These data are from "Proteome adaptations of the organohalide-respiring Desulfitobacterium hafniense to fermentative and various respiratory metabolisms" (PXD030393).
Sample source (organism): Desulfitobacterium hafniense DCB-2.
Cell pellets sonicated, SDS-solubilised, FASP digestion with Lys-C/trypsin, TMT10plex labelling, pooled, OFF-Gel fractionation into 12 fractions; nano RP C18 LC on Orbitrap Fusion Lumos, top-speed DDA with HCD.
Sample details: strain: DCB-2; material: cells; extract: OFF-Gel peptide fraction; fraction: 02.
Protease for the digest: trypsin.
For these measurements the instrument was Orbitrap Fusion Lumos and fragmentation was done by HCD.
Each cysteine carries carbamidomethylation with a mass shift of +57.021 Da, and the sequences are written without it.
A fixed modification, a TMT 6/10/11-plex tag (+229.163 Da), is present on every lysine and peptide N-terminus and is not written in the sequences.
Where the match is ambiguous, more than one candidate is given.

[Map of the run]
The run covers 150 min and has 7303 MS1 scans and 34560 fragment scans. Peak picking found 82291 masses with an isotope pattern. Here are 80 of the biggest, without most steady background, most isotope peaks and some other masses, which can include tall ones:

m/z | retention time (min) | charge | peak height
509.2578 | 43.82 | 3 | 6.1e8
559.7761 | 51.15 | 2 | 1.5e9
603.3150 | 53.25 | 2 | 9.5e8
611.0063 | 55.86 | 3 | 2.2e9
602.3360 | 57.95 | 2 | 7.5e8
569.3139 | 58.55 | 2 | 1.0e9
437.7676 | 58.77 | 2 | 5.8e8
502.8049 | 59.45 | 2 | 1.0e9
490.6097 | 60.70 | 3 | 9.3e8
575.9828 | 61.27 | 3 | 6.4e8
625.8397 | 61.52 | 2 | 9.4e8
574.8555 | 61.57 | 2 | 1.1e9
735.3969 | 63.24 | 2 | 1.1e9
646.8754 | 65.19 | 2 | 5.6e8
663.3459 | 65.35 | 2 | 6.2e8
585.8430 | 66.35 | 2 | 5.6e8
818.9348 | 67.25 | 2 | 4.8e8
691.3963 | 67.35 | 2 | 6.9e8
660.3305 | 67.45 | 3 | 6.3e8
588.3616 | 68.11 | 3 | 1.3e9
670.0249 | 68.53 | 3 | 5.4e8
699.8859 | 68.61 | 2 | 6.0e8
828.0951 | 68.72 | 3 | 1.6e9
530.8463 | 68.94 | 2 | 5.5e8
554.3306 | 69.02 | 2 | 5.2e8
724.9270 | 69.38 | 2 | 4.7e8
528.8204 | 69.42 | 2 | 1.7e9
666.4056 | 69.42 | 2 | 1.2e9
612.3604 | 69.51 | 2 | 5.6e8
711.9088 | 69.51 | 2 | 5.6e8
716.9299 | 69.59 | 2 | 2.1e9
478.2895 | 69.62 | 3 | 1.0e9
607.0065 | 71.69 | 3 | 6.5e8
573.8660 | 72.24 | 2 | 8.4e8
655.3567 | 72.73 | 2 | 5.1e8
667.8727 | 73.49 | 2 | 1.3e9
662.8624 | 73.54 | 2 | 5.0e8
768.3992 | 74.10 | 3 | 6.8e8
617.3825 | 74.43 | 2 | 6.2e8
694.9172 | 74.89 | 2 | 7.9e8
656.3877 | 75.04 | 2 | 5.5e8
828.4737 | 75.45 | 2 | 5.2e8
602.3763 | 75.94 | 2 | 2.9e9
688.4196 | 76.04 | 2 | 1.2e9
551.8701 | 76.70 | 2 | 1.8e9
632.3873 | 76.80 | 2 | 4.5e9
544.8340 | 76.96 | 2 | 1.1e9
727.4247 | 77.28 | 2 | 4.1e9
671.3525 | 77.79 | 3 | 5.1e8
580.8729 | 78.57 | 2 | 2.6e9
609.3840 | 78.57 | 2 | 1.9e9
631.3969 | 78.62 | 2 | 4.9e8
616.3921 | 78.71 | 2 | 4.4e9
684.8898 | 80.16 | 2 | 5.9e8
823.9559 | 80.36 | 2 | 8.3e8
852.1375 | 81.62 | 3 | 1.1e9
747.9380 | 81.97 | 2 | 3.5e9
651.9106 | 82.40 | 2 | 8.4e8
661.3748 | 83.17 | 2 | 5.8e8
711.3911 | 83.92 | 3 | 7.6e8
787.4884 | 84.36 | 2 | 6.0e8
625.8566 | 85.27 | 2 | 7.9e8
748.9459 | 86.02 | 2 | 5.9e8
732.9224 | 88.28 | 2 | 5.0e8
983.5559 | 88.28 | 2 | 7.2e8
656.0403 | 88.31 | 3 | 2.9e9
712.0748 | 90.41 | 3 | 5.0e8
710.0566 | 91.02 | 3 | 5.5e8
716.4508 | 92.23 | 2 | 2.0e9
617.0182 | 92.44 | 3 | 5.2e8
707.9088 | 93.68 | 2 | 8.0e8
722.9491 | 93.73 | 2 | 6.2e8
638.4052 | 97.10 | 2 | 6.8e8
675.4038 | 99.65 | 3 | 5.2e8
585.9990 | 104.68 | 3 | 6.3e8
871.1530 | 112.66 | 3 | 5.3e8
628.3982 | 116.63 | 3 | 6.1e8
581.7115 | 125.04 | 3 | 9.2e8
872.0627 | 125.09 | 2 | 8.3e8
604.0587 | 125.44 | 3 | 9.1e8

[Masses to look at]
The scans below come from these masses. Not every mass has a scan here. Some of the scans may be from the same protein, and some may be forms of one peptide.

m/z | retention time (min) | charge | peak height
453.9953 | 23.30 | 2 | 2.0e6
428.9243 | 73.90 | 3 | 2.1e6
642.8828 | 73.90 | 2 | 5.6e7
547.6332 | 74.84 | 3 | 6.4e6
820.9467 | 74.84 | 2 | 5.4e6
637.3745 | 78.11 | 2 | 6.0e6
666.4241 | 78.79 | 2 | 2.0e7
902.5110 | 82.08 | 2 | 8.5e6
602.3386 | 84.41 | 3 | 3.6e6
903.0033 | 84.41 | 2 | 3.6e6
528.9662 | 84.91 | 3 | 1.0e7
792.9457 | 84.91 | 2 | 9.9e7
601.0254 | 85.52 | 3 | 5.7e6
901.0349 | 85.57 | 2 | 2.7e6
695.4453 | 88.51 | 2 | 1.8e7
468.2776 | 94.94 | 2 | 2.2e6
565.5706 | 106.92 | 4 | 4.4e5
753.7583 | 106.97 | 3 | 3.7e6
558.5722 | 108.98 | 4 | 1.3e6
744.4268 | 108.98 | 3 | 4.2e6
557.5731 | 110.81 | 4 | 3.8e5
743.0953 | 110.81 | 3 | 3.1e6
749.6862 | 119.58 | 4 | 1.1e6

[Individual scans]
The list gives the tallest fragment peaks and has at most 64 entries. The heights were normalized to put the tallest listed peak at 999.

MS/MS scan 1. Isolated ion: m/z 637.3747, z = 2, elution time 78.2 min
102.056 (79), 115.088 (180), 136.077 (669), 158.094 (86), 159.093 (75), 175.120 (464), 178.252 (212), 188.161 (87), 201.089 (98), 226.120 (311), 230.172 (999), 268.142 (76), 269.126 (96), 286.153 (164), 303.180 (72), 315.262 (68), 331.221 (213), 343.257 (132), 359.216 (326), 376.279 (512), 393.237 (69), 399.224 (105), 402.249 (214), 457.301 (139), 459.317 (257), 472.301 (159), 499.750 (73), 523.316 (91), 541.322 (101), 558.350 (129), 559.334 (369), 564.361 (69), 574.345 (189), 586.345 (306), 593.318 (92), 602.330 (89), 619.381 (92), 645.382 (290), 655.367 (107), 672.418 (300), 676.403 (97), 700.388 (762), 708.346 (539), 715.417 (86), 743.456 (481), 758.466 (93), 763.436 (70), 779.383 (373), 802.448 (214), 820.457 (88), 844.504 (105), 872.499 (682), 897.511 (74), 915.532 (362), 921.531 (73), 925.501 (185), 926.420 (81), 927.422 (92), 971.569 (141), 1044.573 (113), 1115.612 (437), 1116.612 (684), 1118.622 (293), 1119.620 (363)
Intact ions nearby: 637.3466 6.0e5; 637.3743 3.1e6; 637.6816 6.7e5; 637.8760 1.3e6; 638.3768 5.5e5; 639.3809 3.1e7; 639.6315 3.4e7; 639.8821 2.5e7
Call: ELSLAEVQR (confident, 99%)
Marked peaks: y1 at 175.120, y2 at 303.180, y3 at 402.249, y5 at 602.330, y6 at 715.417, y7 at 802.448, y8 at 915.532, b1 at 359.216, b2 at 472.301, b3 at 559.334, b4 at 672.418, b5 at 743.456, b6 at 872.499, b7 at 971.569, y1-NH3 at 158.094, y2-NH3 at 286.153, b3-H2O at 541.322, a1 at 331.221, a6 at 844.504, Imm-E at 102.056, tag ion at 230.172

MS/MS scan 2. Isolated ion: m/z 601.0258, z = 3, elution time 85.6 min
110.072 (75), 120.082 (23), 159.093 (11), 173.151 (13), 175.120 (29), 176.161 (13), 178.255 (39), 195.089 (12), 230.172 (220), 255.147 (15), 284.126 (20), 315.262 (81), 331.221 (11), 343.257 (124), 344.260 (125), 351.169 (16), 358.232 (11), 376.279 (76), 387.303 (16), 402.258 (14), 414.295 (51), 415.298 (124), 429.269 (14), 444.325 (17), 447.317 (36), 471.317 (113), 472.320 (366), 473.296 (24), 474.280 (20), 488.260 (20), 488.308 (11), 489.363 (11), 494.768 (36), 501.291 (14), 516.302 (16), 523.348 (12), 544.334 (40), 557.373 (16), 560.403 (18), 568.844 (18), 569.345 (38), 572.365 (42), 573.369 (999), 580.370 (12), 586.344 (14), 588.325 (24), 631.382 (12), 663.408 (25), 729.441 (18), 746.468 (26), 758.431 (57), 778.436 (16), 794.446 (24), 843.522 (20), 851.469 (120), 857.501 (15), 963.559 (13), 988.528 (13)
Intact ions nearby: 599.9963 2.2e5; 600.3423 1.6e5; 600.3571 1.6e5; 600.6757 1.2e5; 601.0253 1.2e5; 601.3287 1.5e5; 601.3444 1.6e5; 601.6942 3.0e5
Call: AAESLGVTPGEIAK (probable, 90%)
Marked peaks: y1 at 376.279, y2 at 447.317, y3 at 560.403, y5 at 746.468, y6 at 843.522, b3 at 501.291, b4 at 588.325, b6 at 758.431, b7 at 857.501, y5-NH3 at 729.441, a3 at 473.296, tag ion at 230.172

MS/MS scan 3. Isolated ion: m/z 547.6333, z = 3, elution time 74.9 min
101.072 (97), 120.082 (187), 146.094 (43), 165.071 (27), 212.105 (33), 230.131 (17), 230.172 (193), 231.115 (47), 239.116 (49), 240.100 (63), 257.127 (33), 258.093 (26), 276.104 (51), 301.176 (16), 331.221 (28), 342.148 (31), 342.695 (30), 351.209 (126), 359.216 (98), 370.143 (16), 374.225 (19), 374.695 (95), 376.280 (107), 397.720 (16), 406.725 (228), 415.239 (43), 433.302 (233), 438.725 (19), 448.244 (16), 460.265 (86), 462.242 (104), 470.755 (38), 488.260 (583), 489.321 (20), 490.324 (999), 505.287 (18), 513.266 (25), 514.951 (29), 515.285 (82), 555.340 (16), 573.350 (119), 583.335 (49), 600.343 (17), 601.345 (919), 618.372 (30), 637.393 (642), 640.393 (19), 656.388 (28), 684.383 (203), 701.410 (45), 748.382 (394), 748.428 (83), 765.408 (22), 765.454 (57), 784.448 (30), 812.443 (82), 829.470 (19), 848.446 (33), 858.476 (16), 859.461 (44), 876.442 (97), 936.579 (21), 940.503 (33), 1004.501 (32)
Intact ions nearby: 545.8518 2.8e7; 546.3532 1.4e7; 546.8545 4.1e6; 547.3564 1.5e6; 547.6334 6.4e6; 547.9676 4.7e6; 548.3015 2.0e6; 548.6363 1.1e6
Call: EELM[+15.9949]QQFGGK (confident, 99%)
Marked peaks: y1 at 376.280, y2 at 433.302, y3 at 490.324, y4 at 637.393, y5 at 765.454, b1 at 359.216, b2 at 488.260, b3 at 601.345, b4 at 748.382, b5 at 876.442, b6 at 1004.501, y5-NH3 at 748.428, b3-H2O at 583.335, b4-CH4SO at 684.383, b5-CH4SO at 812.443, b6-CH4SO at 940.503, a1 at 331.221, a2 at 460.265, a3 at 573.350, a5 at 848.446, QQ internal at 257.127, M[+15.9949]Q internal at 276.104, Imm-Q at 101.072, Imm-F at 120.082, tag ion at 230.172

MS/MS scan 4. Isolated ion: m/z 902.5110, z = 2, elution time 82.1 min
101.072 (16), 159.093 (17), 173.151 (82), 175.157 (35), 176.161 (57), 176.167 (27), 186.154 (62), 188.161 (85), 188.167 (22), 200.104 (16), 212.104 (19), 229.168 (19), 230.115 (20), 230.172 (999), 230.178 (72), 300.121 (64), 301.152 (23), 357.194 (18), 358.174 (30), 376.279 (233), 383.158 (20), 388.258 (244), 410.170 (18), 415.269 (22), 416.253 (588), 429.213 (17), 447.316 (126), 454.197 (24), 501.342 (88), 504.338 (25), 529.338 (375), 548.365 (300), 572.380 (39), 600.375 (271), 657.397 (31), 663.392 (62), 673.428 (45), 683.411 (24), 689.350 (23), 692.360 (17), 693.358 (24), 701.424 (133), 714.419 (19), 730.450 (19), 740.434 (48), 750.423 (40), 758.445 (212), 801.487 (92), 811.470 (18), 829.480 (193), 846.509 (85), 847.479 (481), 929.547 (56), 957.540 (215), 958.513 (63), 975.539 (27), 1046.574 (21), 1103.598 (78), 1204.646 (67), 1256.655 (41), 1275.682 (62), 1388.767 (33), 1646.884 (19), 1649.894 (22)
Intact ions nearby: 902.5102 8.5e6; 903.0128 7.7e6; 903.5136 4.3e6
Call: WLATGAQPSDTAK (confident, 99%)
Marked peaks: y1 at 376.279, y2 at 447.316, y3 at 548.365, y4 at 663.392, y5 at 750.423, y6 at 847.479, y7 at 975.539, y8 at 1046.574, y9 at 1103.598, y10 at 1204.646, y11 at 1275.682, y12 at 1388.767, b1 at 416.253, b2 at 529.338, b3 at 600.375, b4 at 701.424, b5 at 758.445, b6 at 829.480, b7 at 957.540, b10 at 1256.655, y7-NH3 at 958.513, b4-H2O at 683.411, b5-H2O at 740.434, b6-H2O at 811.470, a1 at 388.258, a2 at 501.342, a3 at 572.380, a4 at 673.428, a5 at 730.450, a6 at 801.487, a7 at 929.547, AQ internal at 200.104, ATG-H2O internal at 212.104, ATG internal at 230.115, PSD internal at 300.121, ATGA internal at 301.152, TGAQ internal at 358.174, Imm-Q at 101.072, Imm-W at 159.093, tag ion at 230.172

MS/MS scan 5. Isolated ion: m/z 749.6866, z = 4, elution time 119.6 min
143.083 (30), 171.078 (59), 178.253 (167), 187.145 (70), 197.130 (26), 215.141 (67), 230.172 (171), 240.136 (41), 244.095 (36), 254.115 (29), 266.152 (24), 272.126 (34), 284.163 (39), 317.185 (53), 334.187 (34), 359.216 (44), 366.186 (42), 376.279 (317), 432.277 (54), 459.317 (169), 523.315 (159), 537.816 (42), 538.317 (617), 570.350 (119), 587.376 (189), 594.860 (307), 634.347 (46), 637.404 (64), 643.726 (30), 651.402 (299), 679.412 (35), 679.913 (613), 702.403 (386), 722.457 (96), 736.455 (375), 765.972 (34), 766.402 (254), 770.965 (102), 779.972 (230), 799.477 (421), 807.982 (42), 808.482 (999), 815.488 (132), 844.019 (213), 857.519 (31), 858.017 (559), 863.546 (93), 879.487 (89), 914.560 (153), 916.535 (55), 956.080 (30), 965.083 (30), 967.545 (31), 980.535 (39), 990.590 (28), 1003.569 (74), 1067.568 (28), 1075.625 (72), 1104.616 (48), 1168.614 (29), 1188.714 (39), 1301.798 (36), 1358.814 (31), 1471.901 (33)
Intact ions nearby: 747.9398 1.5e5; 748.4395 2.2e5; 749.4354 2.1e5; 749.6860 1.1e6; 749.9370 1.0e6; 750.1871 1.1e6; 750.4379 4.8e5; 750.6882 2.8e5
Call: EFKPDIIGLSGVLTSTIDQM[+15.9949]K (confident, 99%)
Marked peaks: y1 at 376.279, y2 at 523.315, y4 at 766.402, y5 at 879.487, y6 at 980.535, y7 at 1067.568, y8 at 1168.614, b1 at 359.216, b3 at 863.546, b3^2+ at 432.277, b5 at 1075.625, b5^2+ at 538.317, b6 at 1188.714, b6^2+ at 594.860, b7 at 1301.798, b7^2+ at 651.402, b8 at 1358.814, b8^2+ at 679.913, b9 at 1471.901, b9^2+ at 736.455, b10^2+ at 779.972, b11^2+ at 808.482, b12^2+ at 858.017, b13^2+ at 914.560, b14^2+ at 965.083, y2-CH4SO at 459.317, y3-CH4SO at 587.376, y3-NH3 at 634.347, y4-CH4SO at 702.403, y5-CH4SO at 815.488, y6-CH4SO at 916.535, y7-CH4SO at 1003.569, y8-CH4SO at 1104.616, b10-H2O^2+ at 770.965, b11-H2O^2+ at 799.477, b14-H2O^2+ at 956.080, LT-CO internal at 187.145, LT-H2O internal at 197.130, LT internal at 215.141, DQ internal at 244.095, KPD internal at 570.350, tag ion at 230.172

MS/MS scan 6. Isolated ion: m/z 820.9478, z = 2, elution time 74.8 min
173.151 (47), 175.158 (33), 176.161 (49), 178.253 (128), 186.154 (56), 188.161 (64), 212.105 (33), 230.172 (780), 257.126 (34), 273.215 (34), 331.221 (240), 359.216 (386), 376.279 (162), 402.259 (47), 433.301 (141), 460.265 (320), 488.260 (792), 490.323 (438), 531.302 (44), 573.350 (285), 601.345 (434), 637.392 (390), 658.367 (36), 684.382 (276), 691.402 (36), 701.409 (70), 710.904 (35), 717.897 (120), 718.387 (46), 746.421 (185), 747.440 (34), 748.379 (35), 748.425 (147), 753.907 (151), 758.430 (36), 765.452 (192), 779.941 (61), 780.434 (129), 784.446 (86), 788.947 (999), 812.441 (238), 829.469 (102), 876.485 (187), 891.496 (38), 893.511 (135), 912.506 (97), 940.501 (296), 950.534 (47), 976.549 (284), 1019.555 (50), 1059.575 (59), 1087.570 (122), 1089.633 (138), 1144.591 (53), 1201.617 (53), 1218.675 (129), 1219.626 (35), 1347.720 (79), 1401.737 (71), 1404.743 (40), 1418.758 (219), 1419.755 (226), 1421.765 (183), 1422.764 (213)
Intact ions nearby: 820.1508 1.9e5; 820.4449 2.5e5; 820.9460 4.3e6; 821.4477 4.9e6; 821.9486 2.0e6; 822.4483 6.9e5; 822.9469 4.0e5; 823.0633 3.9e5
Same neutral mass as scan 3, at another charge and at about the same time. The peaks in common include scan 3's b2, b3, b4, y1, y2, y3, y4 and y5.
Call: EELM[+15.9949]QQFGGK (confident, 99%)
Marked peaks: y1 at 376.279, y2 at 433.301, y3 at 490.323, y4 at 637.392, y5 at 765.452, y6 at 893.511, b1 at 359.216, b2 at 488.260, b3 at 601.345, b4 at 748.379, y5-NH3 at 748.425, y6-NH3 at 876.485, y7-CH4SO at 976.549, y8-CH4SO at 1089.633, y9-CH4SO at 1218.675, b4-CH4SO at 684.382, b6-CH4SO at 940.501, b7-CH4SO at 1087.570, b8-CH4SO at 1144.591, b9-CH4SO at 1201.617, a1 at 331.221, a2 at 460.265, a3 at 573.350, prec-CH4SO^2+ at 788.947, prec-NH3^2+ at 812.441, QQ internal at 257.126, tag ion at 230.172

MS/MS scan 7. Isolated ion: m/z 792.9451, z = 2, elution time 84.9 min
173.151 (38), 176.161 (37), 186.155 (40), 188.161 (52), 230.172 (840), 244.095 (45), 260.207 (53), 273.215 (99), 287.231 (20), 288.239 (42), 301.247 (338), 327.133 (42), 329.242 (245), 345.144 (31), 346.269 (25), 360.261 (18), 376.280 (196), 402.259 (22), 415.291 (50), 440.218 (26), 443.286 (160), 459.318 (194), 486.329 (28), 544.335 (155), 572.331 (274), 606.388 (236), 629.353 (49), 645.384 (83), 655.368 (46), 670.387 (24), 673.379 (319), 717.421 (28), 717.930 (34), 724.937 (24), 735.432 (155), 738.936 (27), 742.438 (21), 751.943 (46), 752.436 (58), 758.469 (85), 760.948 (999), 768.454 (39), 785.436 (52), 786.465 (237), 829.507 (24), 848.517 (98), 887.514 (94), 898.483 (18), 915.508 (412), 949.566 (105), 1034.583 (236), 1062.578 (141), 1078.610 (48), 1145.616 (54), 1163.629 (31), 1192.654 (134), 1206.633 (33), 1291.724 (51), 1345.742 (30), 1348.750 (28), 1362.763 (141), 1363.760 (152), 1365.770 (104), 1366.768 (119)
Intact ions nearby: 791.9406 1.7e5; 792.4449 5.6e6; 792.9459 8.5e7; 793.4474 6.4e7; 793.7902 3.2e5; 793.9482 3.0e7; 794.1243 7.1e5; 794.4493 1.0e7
Call: VNETLEFM[+15.9949]K (confident, 99%)
Marked peaks: y1 at 376.280, y3 at 670.387, b1 at 329.242, b2 at 443.286, b3 at 572.331, b4 at 673.379, b5 at 786.465, b6 at 915.508, b7 at 1062.578, y2-CH4SO at 459.318, y3-CH4SO at 606.388, y4-CH4SO at 735.432, y5-CH4SO at 848.517, y6-CH4SO at 949.566, y7-CH4SO at 1078.610, y8-CH4SO at 1192.654, b4-H2O at 655.368, b5-H2O at 768.454, b6-NH3 at 898.483, b8-CH4SO at 1145.616, a1 at 301.247, a2 at 415.291, a3 at 544.335, a4 at 645.384, a5 at 758.469, a6 at 887.514, a7 at 1034.583, prec-CH4SO^2+ at 760.948, NET-H2O internal at 327.133, NET internal at 345.144, tag ion at 230.172

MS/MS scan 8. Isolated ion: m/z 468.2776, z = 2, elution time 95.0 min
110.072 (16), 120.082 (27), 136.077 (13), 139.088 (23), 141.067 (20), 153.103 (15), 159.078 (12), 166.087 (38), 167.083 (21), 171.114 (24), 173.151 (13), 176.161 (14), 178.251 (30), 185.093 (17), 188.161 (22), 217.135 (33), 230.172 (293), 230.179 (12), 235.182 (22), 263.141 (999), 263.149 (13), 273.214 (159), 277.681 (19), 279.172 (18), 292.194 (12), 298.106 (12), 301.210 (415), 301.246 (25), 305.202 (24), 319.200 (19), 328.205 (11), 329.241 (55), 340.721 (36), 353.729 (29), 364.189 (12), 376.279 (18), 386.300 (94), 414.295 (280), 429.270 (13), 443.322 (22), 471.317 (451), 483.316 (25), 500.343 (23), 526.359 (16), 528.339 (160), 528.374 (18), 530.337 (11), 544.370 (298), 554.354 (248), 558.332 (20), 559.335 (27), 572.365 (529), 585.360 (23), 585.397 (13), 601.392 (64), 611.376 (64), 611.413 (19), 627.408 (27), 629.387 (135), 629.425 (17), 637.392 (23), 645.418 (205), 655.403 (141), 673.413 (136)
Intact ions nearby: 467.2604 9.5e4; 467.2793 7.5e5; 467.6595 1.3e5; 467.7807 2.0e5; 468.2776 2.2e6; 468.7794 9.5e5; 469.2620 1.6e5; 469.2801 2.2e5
Call: no peptide assigned

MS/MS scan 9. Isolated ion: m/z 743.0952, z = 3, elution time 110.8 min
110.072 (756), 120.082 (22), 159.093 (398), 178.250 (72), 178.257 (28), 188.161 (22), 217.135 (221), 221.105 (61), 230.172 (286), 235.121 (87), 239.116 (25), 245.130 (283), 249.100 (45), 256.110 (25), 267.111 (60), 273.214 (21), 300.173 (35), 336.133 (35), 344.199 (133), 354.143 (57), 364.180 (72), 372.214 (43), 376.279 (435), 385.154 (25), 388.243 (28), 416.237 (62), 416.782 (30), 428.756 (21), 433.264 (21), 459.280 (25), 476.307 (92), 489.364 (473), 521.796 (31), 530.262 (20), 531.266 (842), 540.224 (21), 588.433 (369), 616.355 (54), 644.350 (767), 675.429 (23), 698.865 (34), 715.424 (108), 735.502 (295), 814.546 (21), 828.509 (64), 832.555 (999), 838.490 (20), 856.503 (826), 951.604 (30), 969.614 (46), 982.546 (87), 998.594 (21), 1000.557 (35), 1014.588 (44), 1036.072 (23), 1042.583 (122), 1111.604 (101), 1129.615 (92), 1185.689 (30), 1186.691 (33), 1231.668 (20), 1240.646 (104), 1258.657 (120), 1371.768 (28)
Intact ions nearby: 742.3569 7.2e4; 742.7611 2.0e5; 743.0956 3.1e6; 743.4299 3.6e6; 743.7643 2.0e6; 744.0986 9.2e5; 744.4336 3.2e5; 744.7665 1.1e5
Call: DADIVIWSEHPFVLK (confident, 99%)
Marked peaks: y1 at 376.279, y2 at 489.364, y3 at 588.433, y4 at 735.502, y5 at 832.555, y5^2+ at 416.782, y6 at 969.614, y8 at 1185.689, y9 at 1371.768, b2 at 416.237, b3 at 531.266, b4 at 644.350, b6 at 856.503, b7 at 1042.583, b8 at 1129.615, b9 at 1258.657, b6-H2O at 838.490, b8-H2O at 1111.604, b9-H2O at 1240.646, a2 at 388.243, a4 at 616.355, a6 at 828.509, a7 at 1014.588, PF-CO internal at 217.135, HP internal at 235.121, EH-CO internal at 239.116, PF internal at 245.130, EH-H2O internal at 249.100, EH internal at 267.111, IW internal at 300.173, SEH-H2O internal at 336.133, PFV internal at 344.199, SEH internal at 354.143, WSEH internal at 540.224, Imm-H at 110.072, Imm-F at 120.082, Imm-W at 159.093, tag ion at 230.172, y8 isotope at 1186.691

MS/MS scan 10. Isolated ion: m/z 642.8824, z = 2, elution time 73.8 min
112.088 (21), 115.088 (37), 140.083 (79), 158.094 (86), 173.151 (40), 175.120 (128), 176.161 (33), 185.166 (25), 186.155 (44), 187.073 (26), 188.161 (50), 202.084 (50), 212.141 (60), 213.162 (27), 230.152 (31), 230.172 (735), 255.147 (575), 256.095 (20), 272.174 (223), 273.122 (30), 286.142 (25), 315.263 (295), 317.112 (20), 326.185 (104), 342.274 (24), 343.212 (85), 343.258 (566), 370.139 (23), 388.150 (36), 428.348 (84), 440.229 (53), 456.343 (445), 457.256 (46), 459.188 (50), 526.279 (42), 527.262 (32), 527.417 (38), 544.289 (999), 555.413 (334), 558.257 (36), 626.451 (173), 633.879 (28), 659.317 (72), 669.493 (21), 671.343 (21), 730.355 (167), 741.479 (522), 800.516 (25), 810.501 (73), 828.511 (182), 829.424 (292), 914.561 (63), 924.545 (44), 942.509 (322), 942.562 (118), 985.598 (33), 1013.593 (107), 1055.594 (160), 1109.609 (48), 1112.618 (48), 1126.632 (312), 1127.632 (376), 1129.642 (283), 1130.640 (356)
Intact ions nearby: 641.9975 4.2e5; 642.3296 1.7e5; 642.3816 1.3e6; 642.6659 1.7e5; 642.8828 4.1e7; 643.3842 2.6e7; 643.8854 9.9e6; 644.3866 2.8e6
Call: LIVADSNAPR (confident, 99%)
Marked peaks: y1 at 175.120, y2 at 272.174, y3 at 343.212, y4 at 457.256, y5 at 544.289, y6 at 659.317, y7 at 730.355, y8 at 829.424, y9 at 942.509, b1 at 343.258, b2 at 456.343, b3 at 555.413, b4 at 626.451, b5 at 741.479, b6 at 828.511, b7 at 942.562, b8 at 1013.593, y1-NH3 at 158.094, y2-NH3 at 255.147, y3-NH3 at 326.185, y4-NH3 at 440.229, y5-H2O at 526.279, y5-NH3 at 527.262, b6-H2O at 810.501, b7-H2O at 924.545, a1 at 315.263, a2 at 428.348, a3 at 527.417, a6 at 800.516, a7 at 914.561, a8 at 985.598, prec-H2O^2+ at 633.879, IV-CO internal at 185.166, AD internal at 187.073, SN internal at 202.084, IV internal at 213.162, SNA internal at 273.122, VAD internal at 286.142, DSN internal at 317.112, ADSN internal at 388.150, Imm-R-NH3 at 112.088, tag ion at 230.172

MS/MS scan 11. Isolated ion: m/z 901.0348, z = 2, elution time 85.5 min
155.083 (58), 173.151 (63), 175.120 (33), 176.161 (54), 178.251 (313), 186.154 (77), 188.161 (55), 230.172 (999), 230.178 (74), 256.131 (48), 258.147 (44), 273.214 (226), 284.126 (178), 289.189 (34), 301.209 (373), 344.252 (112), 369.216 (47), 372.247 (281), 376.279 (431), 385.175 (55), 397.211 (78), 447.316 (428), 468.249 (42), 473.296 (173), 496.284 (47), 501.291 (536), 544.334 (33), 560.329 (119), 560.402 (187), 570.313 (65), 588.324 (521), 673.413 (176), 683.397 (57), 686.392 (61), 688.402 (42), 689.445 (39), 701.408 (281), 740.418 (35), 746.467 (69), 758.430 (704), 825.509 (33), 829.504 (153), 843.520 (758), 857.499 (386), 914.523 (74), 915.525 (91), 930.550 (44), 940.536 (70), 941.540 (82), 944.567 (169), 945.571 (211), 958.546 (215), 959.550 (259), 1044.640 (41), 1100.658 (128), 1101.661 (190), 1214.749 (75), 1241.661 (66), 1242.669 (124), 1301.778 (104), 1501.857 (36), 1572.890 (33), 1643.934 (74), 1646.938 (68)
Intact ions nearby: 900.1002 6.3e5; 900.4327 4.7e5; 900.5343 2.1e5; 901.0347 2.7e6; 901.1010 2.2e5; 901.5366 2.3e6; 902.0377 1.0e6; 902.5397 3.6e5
Same neutral mass as scan 2, at another charge and at about the same time. Shared peaks include scan 2's b4, b6, b7, y1, y2, y3, y5 and y6.
Call: AAESLGVTPGEIAK (confident, 99%)
Marked peaks: y1 at 376.279, y2 at 447.316, y3 at 560.402, y4 at 689.445, y5 at 746.467, y6 at 843.520, y7 at 944.567, y9 at 1100.658, b1 at 301.209, b2 at 372.247, b3 at 501.291, b4 at 588.324, b5 at 701.408, b6 at 758.430, b7 at 857.499, b8 at 958.546, b11 at 1241.661, y6-H2O at 825.509, b4-H2O at 570.313, b5-H2O at 683.397, b6-H2O at 740.418, b8-H2O at 940.536, a1 at 273.214, a2 at 344.252, a3 at 473.296, a4 at 560.329, a5 at 673.413, a7 at 829.504, a8 at 930.550, PG internal at 155.083, TPG internal at 256.131, SLG internal at 258.147, PGE internal at 284.126, TPGE internal at 385.175, PGEI internal at 397.211, PGEIA internal at 468.249, tag ion at 230.172, b8-H2O isotope at 941.540, b8 isotope at 959.550

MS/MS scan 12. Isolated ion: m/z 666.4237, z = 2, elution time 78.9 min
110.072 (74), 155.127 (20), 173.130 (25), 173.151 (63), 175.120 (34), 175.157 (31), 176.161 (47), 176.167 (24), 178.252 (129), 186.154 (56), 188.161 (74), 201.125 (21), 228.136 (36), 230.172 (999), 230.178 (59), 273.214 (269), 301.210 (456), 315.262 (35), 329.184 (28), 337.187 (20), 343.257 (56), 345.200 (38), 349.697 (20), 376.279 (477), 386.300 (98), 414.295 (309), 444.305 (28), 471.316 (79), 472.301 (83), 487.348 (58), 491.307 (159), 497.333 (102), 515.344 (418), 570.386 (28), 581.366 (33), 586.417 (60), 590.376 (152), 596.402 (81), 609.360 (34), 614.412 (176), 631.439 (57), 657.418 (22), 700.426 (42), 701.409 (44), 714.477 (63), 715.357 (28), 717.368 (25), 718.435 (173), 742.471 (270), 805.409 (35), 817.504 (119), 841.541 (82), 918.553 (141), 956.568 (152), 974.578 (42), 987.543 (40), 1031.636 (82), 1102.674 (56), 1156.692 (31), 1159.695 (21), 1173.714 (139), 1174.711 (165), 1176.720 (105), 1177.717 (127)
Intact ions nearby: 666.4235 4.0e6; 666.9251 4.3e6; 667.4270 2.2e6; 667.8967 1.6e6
Call: ALTVQVDK (confident, 99%)
Marked peaks: y1 at 376.279, y2 at 491.307, y3 at 590.376, y4 at 718.435, y5 at 817.504, y6 at 918.553, y7 at 1031.636, b1 at 301.210, b2 at 414.295, b3 at 515.344, b4 at 614.412, b5 at 742.471, b6 at 841.541, b7 at 956.568, y4-H2O at 700.426, y4-NH3 at 701.409, b3-H2O at 497.333, b4-H2O at 596.402, a1 at 273.214, a2 at 386.300, a3 at 487.348, a4 at 586.417, a5 at 714.477, prec-H2O^2+ at 657.418, TV-CO internal at 173.130, TV internal at 201.125, VQ internal at 228.136, TVQ internal at 329.184, tag ion at 230.172

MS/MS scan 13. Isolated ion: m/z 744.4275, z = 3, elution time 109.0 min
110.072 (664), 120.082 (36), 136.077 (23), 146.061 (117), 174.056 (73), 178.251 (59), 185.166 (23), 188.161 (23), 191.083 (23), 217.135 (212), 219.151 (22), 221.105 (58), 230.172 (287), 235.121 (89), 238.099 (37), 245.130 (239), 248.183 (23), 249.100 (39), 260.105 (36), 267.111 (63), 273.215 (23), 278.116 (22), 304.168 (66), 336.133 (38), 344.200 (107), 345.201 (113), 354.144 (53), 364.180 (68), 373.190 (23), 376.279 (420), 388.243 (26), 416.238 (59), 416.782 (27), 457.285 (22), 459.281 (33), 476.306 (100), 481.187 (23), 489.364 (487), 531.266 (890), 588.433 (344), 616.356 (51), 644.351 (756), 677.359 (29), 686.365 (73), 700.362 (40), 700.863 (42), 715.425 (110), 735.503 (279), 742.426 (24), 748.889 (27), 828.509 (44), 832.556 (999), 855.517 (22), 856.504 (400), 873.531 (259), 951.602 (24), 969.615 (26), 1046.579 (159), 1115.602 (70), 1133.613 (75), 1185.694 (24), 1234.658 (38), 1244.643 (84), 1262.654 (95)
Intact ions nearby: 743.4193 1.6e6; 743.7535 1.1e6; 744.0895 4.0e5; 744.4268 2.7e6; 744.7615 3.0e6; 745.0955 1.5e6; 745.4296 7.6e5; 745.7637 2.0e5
Relative to scan 9, this peptide measures about 4.00 Da heavier. Recurring here: scan 9's y1, y2, y3, y4, y5, y5^2+, y6 and y8. Shifted by that mass: that scan's b7 to 1046.579, b8 to 1133.613, b9 to 1262.654.
Call: DADIVIW[+3.9949]SEHPFVLK (probable, 90%)
Marked peaks: y1 at 376.279, y2 at 489.364, y3 at 588.433, y4 at 735.503, y5 at 832.556, y5^2+ at 416.782, y6 at 969.615, y8 at 1185.694, b1 at 345.201, b2 at 416.238, b3 at 531.266, b4 at 644.351, b6 at 856.504, b7 at 1046.579, b8 at 1133.613, b9 at 1262.654, b10^2+ at 700.362, b11^2+ at 748.889, b8-H2O at 1115.602, b9-H2O at 1244.643, a2 at 388.243, a4 at 616.356, a6 at 828.509, a9 at 1234.658, PF-CO internal at 217.135, HP internal at 235.121, PF internal at 245.130, EH-H2O internal at 249.100, W[+3.9949]S-H2O internal at 260.105, EH internal at 267.111, W[+3.9949]S internal at 278.116, IW[+3.9949] internal at 304.168, SEH-H2O internal at 336.133, PFV internal at 344.200, SEH internal at 354.144, PFVL internal at 457.285, Imm-H at 110.072, Imm-F at 120.082, tag ion at 230.172, b10^2+ isotope at 700.863

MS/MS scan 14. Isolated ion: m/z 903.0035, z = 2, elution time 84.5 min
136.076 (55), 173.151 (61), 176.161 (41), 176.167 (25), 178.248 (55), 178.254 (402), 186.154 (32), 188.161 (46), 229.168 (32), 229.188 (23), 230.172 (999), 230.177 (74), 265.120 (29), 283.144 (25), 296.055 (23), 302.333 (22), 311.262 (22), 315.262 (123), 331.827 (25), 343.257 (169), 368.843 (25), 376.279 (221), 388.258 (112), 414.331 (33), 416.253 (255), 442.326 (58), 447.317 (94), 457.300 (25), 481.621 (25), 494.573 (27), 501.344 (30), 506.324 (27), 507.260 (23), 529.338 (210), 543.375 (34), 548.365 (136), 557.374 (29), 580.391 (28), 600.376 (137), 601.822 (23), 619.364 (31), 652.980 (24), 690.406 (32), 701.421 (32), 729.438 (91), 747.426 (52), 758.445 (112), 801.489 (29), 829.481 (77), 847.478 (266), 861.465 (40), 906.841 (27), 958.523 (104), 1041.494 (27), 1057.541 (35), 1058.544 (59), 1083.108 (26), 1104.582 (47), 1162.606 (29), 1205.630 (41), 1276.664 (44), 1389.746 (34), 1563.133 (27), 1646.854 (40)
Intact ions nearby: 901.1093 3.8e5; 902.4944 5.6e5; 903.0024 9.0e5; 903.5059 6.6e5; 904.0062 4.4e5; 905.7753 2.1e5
Compared with scan 4, this peptide measures about 0.99 Da heavier. The peaks in common include scan 4's b3, b4, b5, b6, y1, y2, y3 and y6. Moved by the same mass: that scan's b7 to 958.523, y9 to 1104.582, y10 to 1205.630, y11 to 1276.664, y12 to 1389.746.
Call: WLATGAQ[+0.9840]PSDTAK (confident, 99%)
Marked peaks: y1 at 376.279, y2 at 447.317, y3 at 548.365, y6 at 847.478, y9 at 1104.582, y10 at 1205.630, y11 at 1276.664, y12 at 1389.746, b1 at 416.253, b2 at 529.338, b3 at 600.376, b4 at 701.421, b5 at 758.445, b6 at 829.481, b7 at 958.523, a1 at 388.258, a2 at 501.344, a6 at 801.489, tag ion at 230.172

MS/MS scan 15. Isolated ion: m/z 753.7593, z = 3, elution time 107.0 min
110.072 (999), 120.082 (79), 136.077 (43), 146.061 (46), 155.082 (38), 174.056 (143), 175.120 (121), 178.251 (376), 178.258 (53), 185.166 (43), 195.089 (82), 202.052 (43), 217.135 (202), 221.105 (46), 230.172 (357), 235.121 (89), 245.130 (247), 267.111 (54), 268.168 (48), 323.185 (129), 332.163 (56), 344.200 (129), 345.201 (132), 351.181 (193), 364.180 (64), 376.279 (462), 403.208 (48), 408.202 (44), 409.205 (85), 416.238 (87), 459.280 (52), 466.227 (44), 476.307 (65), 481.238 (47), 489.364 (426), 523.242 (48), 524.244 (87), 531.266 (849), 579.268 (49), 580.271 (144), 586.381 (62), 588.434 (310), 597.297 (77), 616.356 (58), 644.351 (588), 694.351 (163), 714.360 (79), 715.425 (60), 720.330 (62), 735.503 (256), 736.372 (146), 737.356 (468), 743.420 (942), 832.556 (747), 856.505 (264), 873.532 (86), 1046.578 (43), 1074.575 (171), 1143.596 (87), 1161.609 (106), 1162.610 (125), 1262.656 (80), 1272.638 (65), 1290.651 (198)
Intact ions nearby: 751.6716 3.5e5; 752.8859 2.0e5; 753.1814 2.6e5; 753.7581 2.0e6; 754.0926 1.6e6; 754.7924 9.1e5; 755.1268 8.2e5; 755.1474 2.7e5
Compared with scan 9, this peptide measures about 31.99 Da heavier. The peaks in common include scan 9's b3, b4, b6, y1, y2, y3, y4 and y5. Moved by the same mass: scan 9's b7 to 1074.575, b8 to 1161.609, b9 to 1290.651.
Call: DADIVIW[+31.9898]SEHPFVLK (probable, 90%)
Marked peaks: y1 at 376.279, y2 at 489.364, y3 at 588.434, y4 at 735.503, y5 at 832.556, b1 at 345.201, b2 at 416.238, b3 at 531.266, b4 at 644.351, b5 at 743.420, b6 at 856.505, b7 at 1074.575, b8 at 1161.609, b9 at 1290.651, b10^2+ at 714.360, b8-H2O at 1143.596, b9-H2O at 1272.638, a4 at 616.356, a5 at 715.425, a7 at 1046.578, a9 at 1262.656, PF-CO internal at 217.135, HP internal at 235.121, PF internal at 245.130, EH internal at 267.111, IW[+31.9898] internal at 332.163, PFV internal at 344.200, Imm-H at 110.072, Imm-F at 120.082, tag ion at 230.172, b8 isotope at 1162.610

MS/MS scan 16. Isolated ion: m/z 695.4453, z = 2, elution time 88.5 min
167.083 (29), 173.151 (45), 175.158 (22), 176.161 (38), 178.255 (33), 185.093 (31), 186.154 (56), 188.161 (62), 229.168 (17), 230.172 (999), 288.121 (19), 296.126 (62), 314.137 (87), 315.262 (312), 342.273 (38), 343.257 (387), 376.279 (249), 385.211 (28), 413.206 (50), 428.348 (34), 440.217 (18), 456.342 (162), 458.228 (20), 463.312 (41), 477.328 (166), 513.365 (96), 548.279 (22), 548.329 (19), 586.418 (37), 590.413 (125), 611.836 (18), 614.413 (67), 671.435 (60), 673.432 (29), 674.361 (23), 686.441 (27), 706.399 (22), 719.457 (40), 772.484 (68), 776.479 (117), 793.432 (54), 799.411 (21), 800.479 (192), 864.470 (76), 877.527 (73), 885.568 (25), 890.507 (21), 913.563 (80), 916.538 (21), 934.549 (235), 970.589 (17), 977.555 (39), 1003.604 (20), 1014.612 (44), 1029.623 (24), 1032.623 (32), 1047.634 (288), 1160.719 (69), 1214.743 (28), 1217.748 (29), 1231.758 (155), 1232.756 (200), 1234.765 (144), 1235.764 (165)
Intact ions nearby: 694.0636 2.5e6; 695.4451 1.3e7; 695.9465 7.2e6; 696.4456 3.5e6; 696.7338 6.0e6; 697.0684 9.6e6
Call: ILGTGELTK (confident, 99%)
Marked peaks: y1 at 376.279, y2 at 477.328, y3 at 590.413, y4 at 719.457, y5 at 776.479, y6 at 877.527, y7 at 934.549, y8 at 1047.634, b1 at 343.257, b2 at 456.342, b3 at 513.365, b4 at 614.413, b5 at 671.435, b6 at 800.479, b7 at 913.563, b8 at 1014.612, y7-H2O at 916.538, y8-H2O at 1029.623, a1 at 315.262, a2 at 428.348, a4 at 586.418, a6 at 772.484, a7 at 885.568, prec-H2O^2+ at 686.441, TGE internal at 288.121, tag ion at 230.172

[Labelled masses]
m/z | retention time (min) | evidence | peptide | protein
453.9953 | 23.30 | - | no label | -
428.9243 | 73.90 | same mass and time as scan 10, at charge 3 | LIVADSNAPR | rpsP
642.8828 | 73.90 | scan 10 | LIVADSNAPR | rpsP
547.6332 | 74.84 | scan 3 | EELM[+15.9949]QQFGGK | Hemerythrin-like metal-binding protein (B8FST2)
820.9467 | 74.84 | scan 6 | EELM[+15.9949]QQFGGK | Hemerythrin-like metal-binding protein (B8FST2)
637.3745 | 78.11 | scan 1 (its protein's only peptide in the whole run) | ELSLAEVQR | cmk (rests on one peptide)
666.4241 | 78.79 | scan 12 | ALTVQVDK | rplO
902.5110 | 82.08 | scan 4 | WLATGAQPSDTAK | rpsP
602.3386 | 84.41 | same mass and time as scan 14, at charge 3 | WLATGAQ[+0.9840]PSDTAK | rpsP
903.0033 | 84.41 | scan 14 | WLATGAQ[+0.9840]PSDTAK | rpsP
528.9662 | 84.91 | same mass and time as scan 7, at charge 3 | VNETLEFM[+15.9949]K | Hemerythrin-like metal-binding protein (B8FST2)
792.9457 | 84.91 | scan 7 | VNETLEFM[+15.9949]K | Hemerythrin-like metal-binding protein (B8FST2)
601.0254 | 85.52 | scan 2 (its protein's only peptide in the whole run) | AAESLGVTPGEIAK | YbaK/prolyl-tRNA synthetase associated region (B8FUM5) (rests on one peptide)
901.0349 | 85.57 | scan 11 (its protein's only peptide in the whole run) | AAESLGVTPGEIAK | YbaK/prolyl-tRNA synthetase associated region (B8FUM5) (rests on one peptide)
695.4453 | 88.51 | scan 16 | ILGTGELTK | rplO
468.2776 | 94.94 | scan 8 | no label | -
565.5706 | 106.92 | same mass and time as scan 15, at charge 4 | DADIVIW[+31.9898]SEHPFVLK | Amidohydrolase (B8G2C7)
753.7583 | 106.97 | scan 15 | DADIVIW[+31.9898]SEHPFVLK | Amidohydrolase (B8G2C7)
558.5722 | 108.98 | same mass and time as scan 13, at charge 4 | DADIVIW[+3.9949]SEHPFVLK | Amidohydrolase (B8G2C7)
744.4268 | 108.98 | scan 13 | DADIVIW[+3.9949]SEHPFVLK | Amidohydrolase (B8G2C7)
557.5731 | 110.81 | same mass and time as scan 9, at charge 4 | DADIVIWSEHPFVLK | Amidohydrolase (B8G2C7)
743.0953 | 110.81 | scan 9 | DADIVIWSEHPFVLK | Amidohydrolase (B8G2C7)
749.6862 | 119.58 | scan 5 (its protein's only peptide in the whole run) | EFKPDIIGLSGVLTSTIDQM[+15.9949]K | Cobalamin B12-binding domain protein (B8FSA9) (rests on one peptide)

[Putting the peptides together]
- Scans 3, 6 and 7: 2 peptides of Hemerythrin-like metal-binding protein (Dhaf_2262, B8FST2). These scans cover residues 45-53 and 103-112 of its 139 residues.
- Scans 4, 10 and 14: 2 peptides of Small ribosomal subunit protein bS16 (rpsP, B8FRL6). These scans cover residues 20-29 and 59-71 of its 88 residues.
- Scans 12 and 16: 2 peptides of Large ribosomal subunit protein uL15 (rplO, B8G1Y5). These scans cover residues 112-128 of its 147 residues.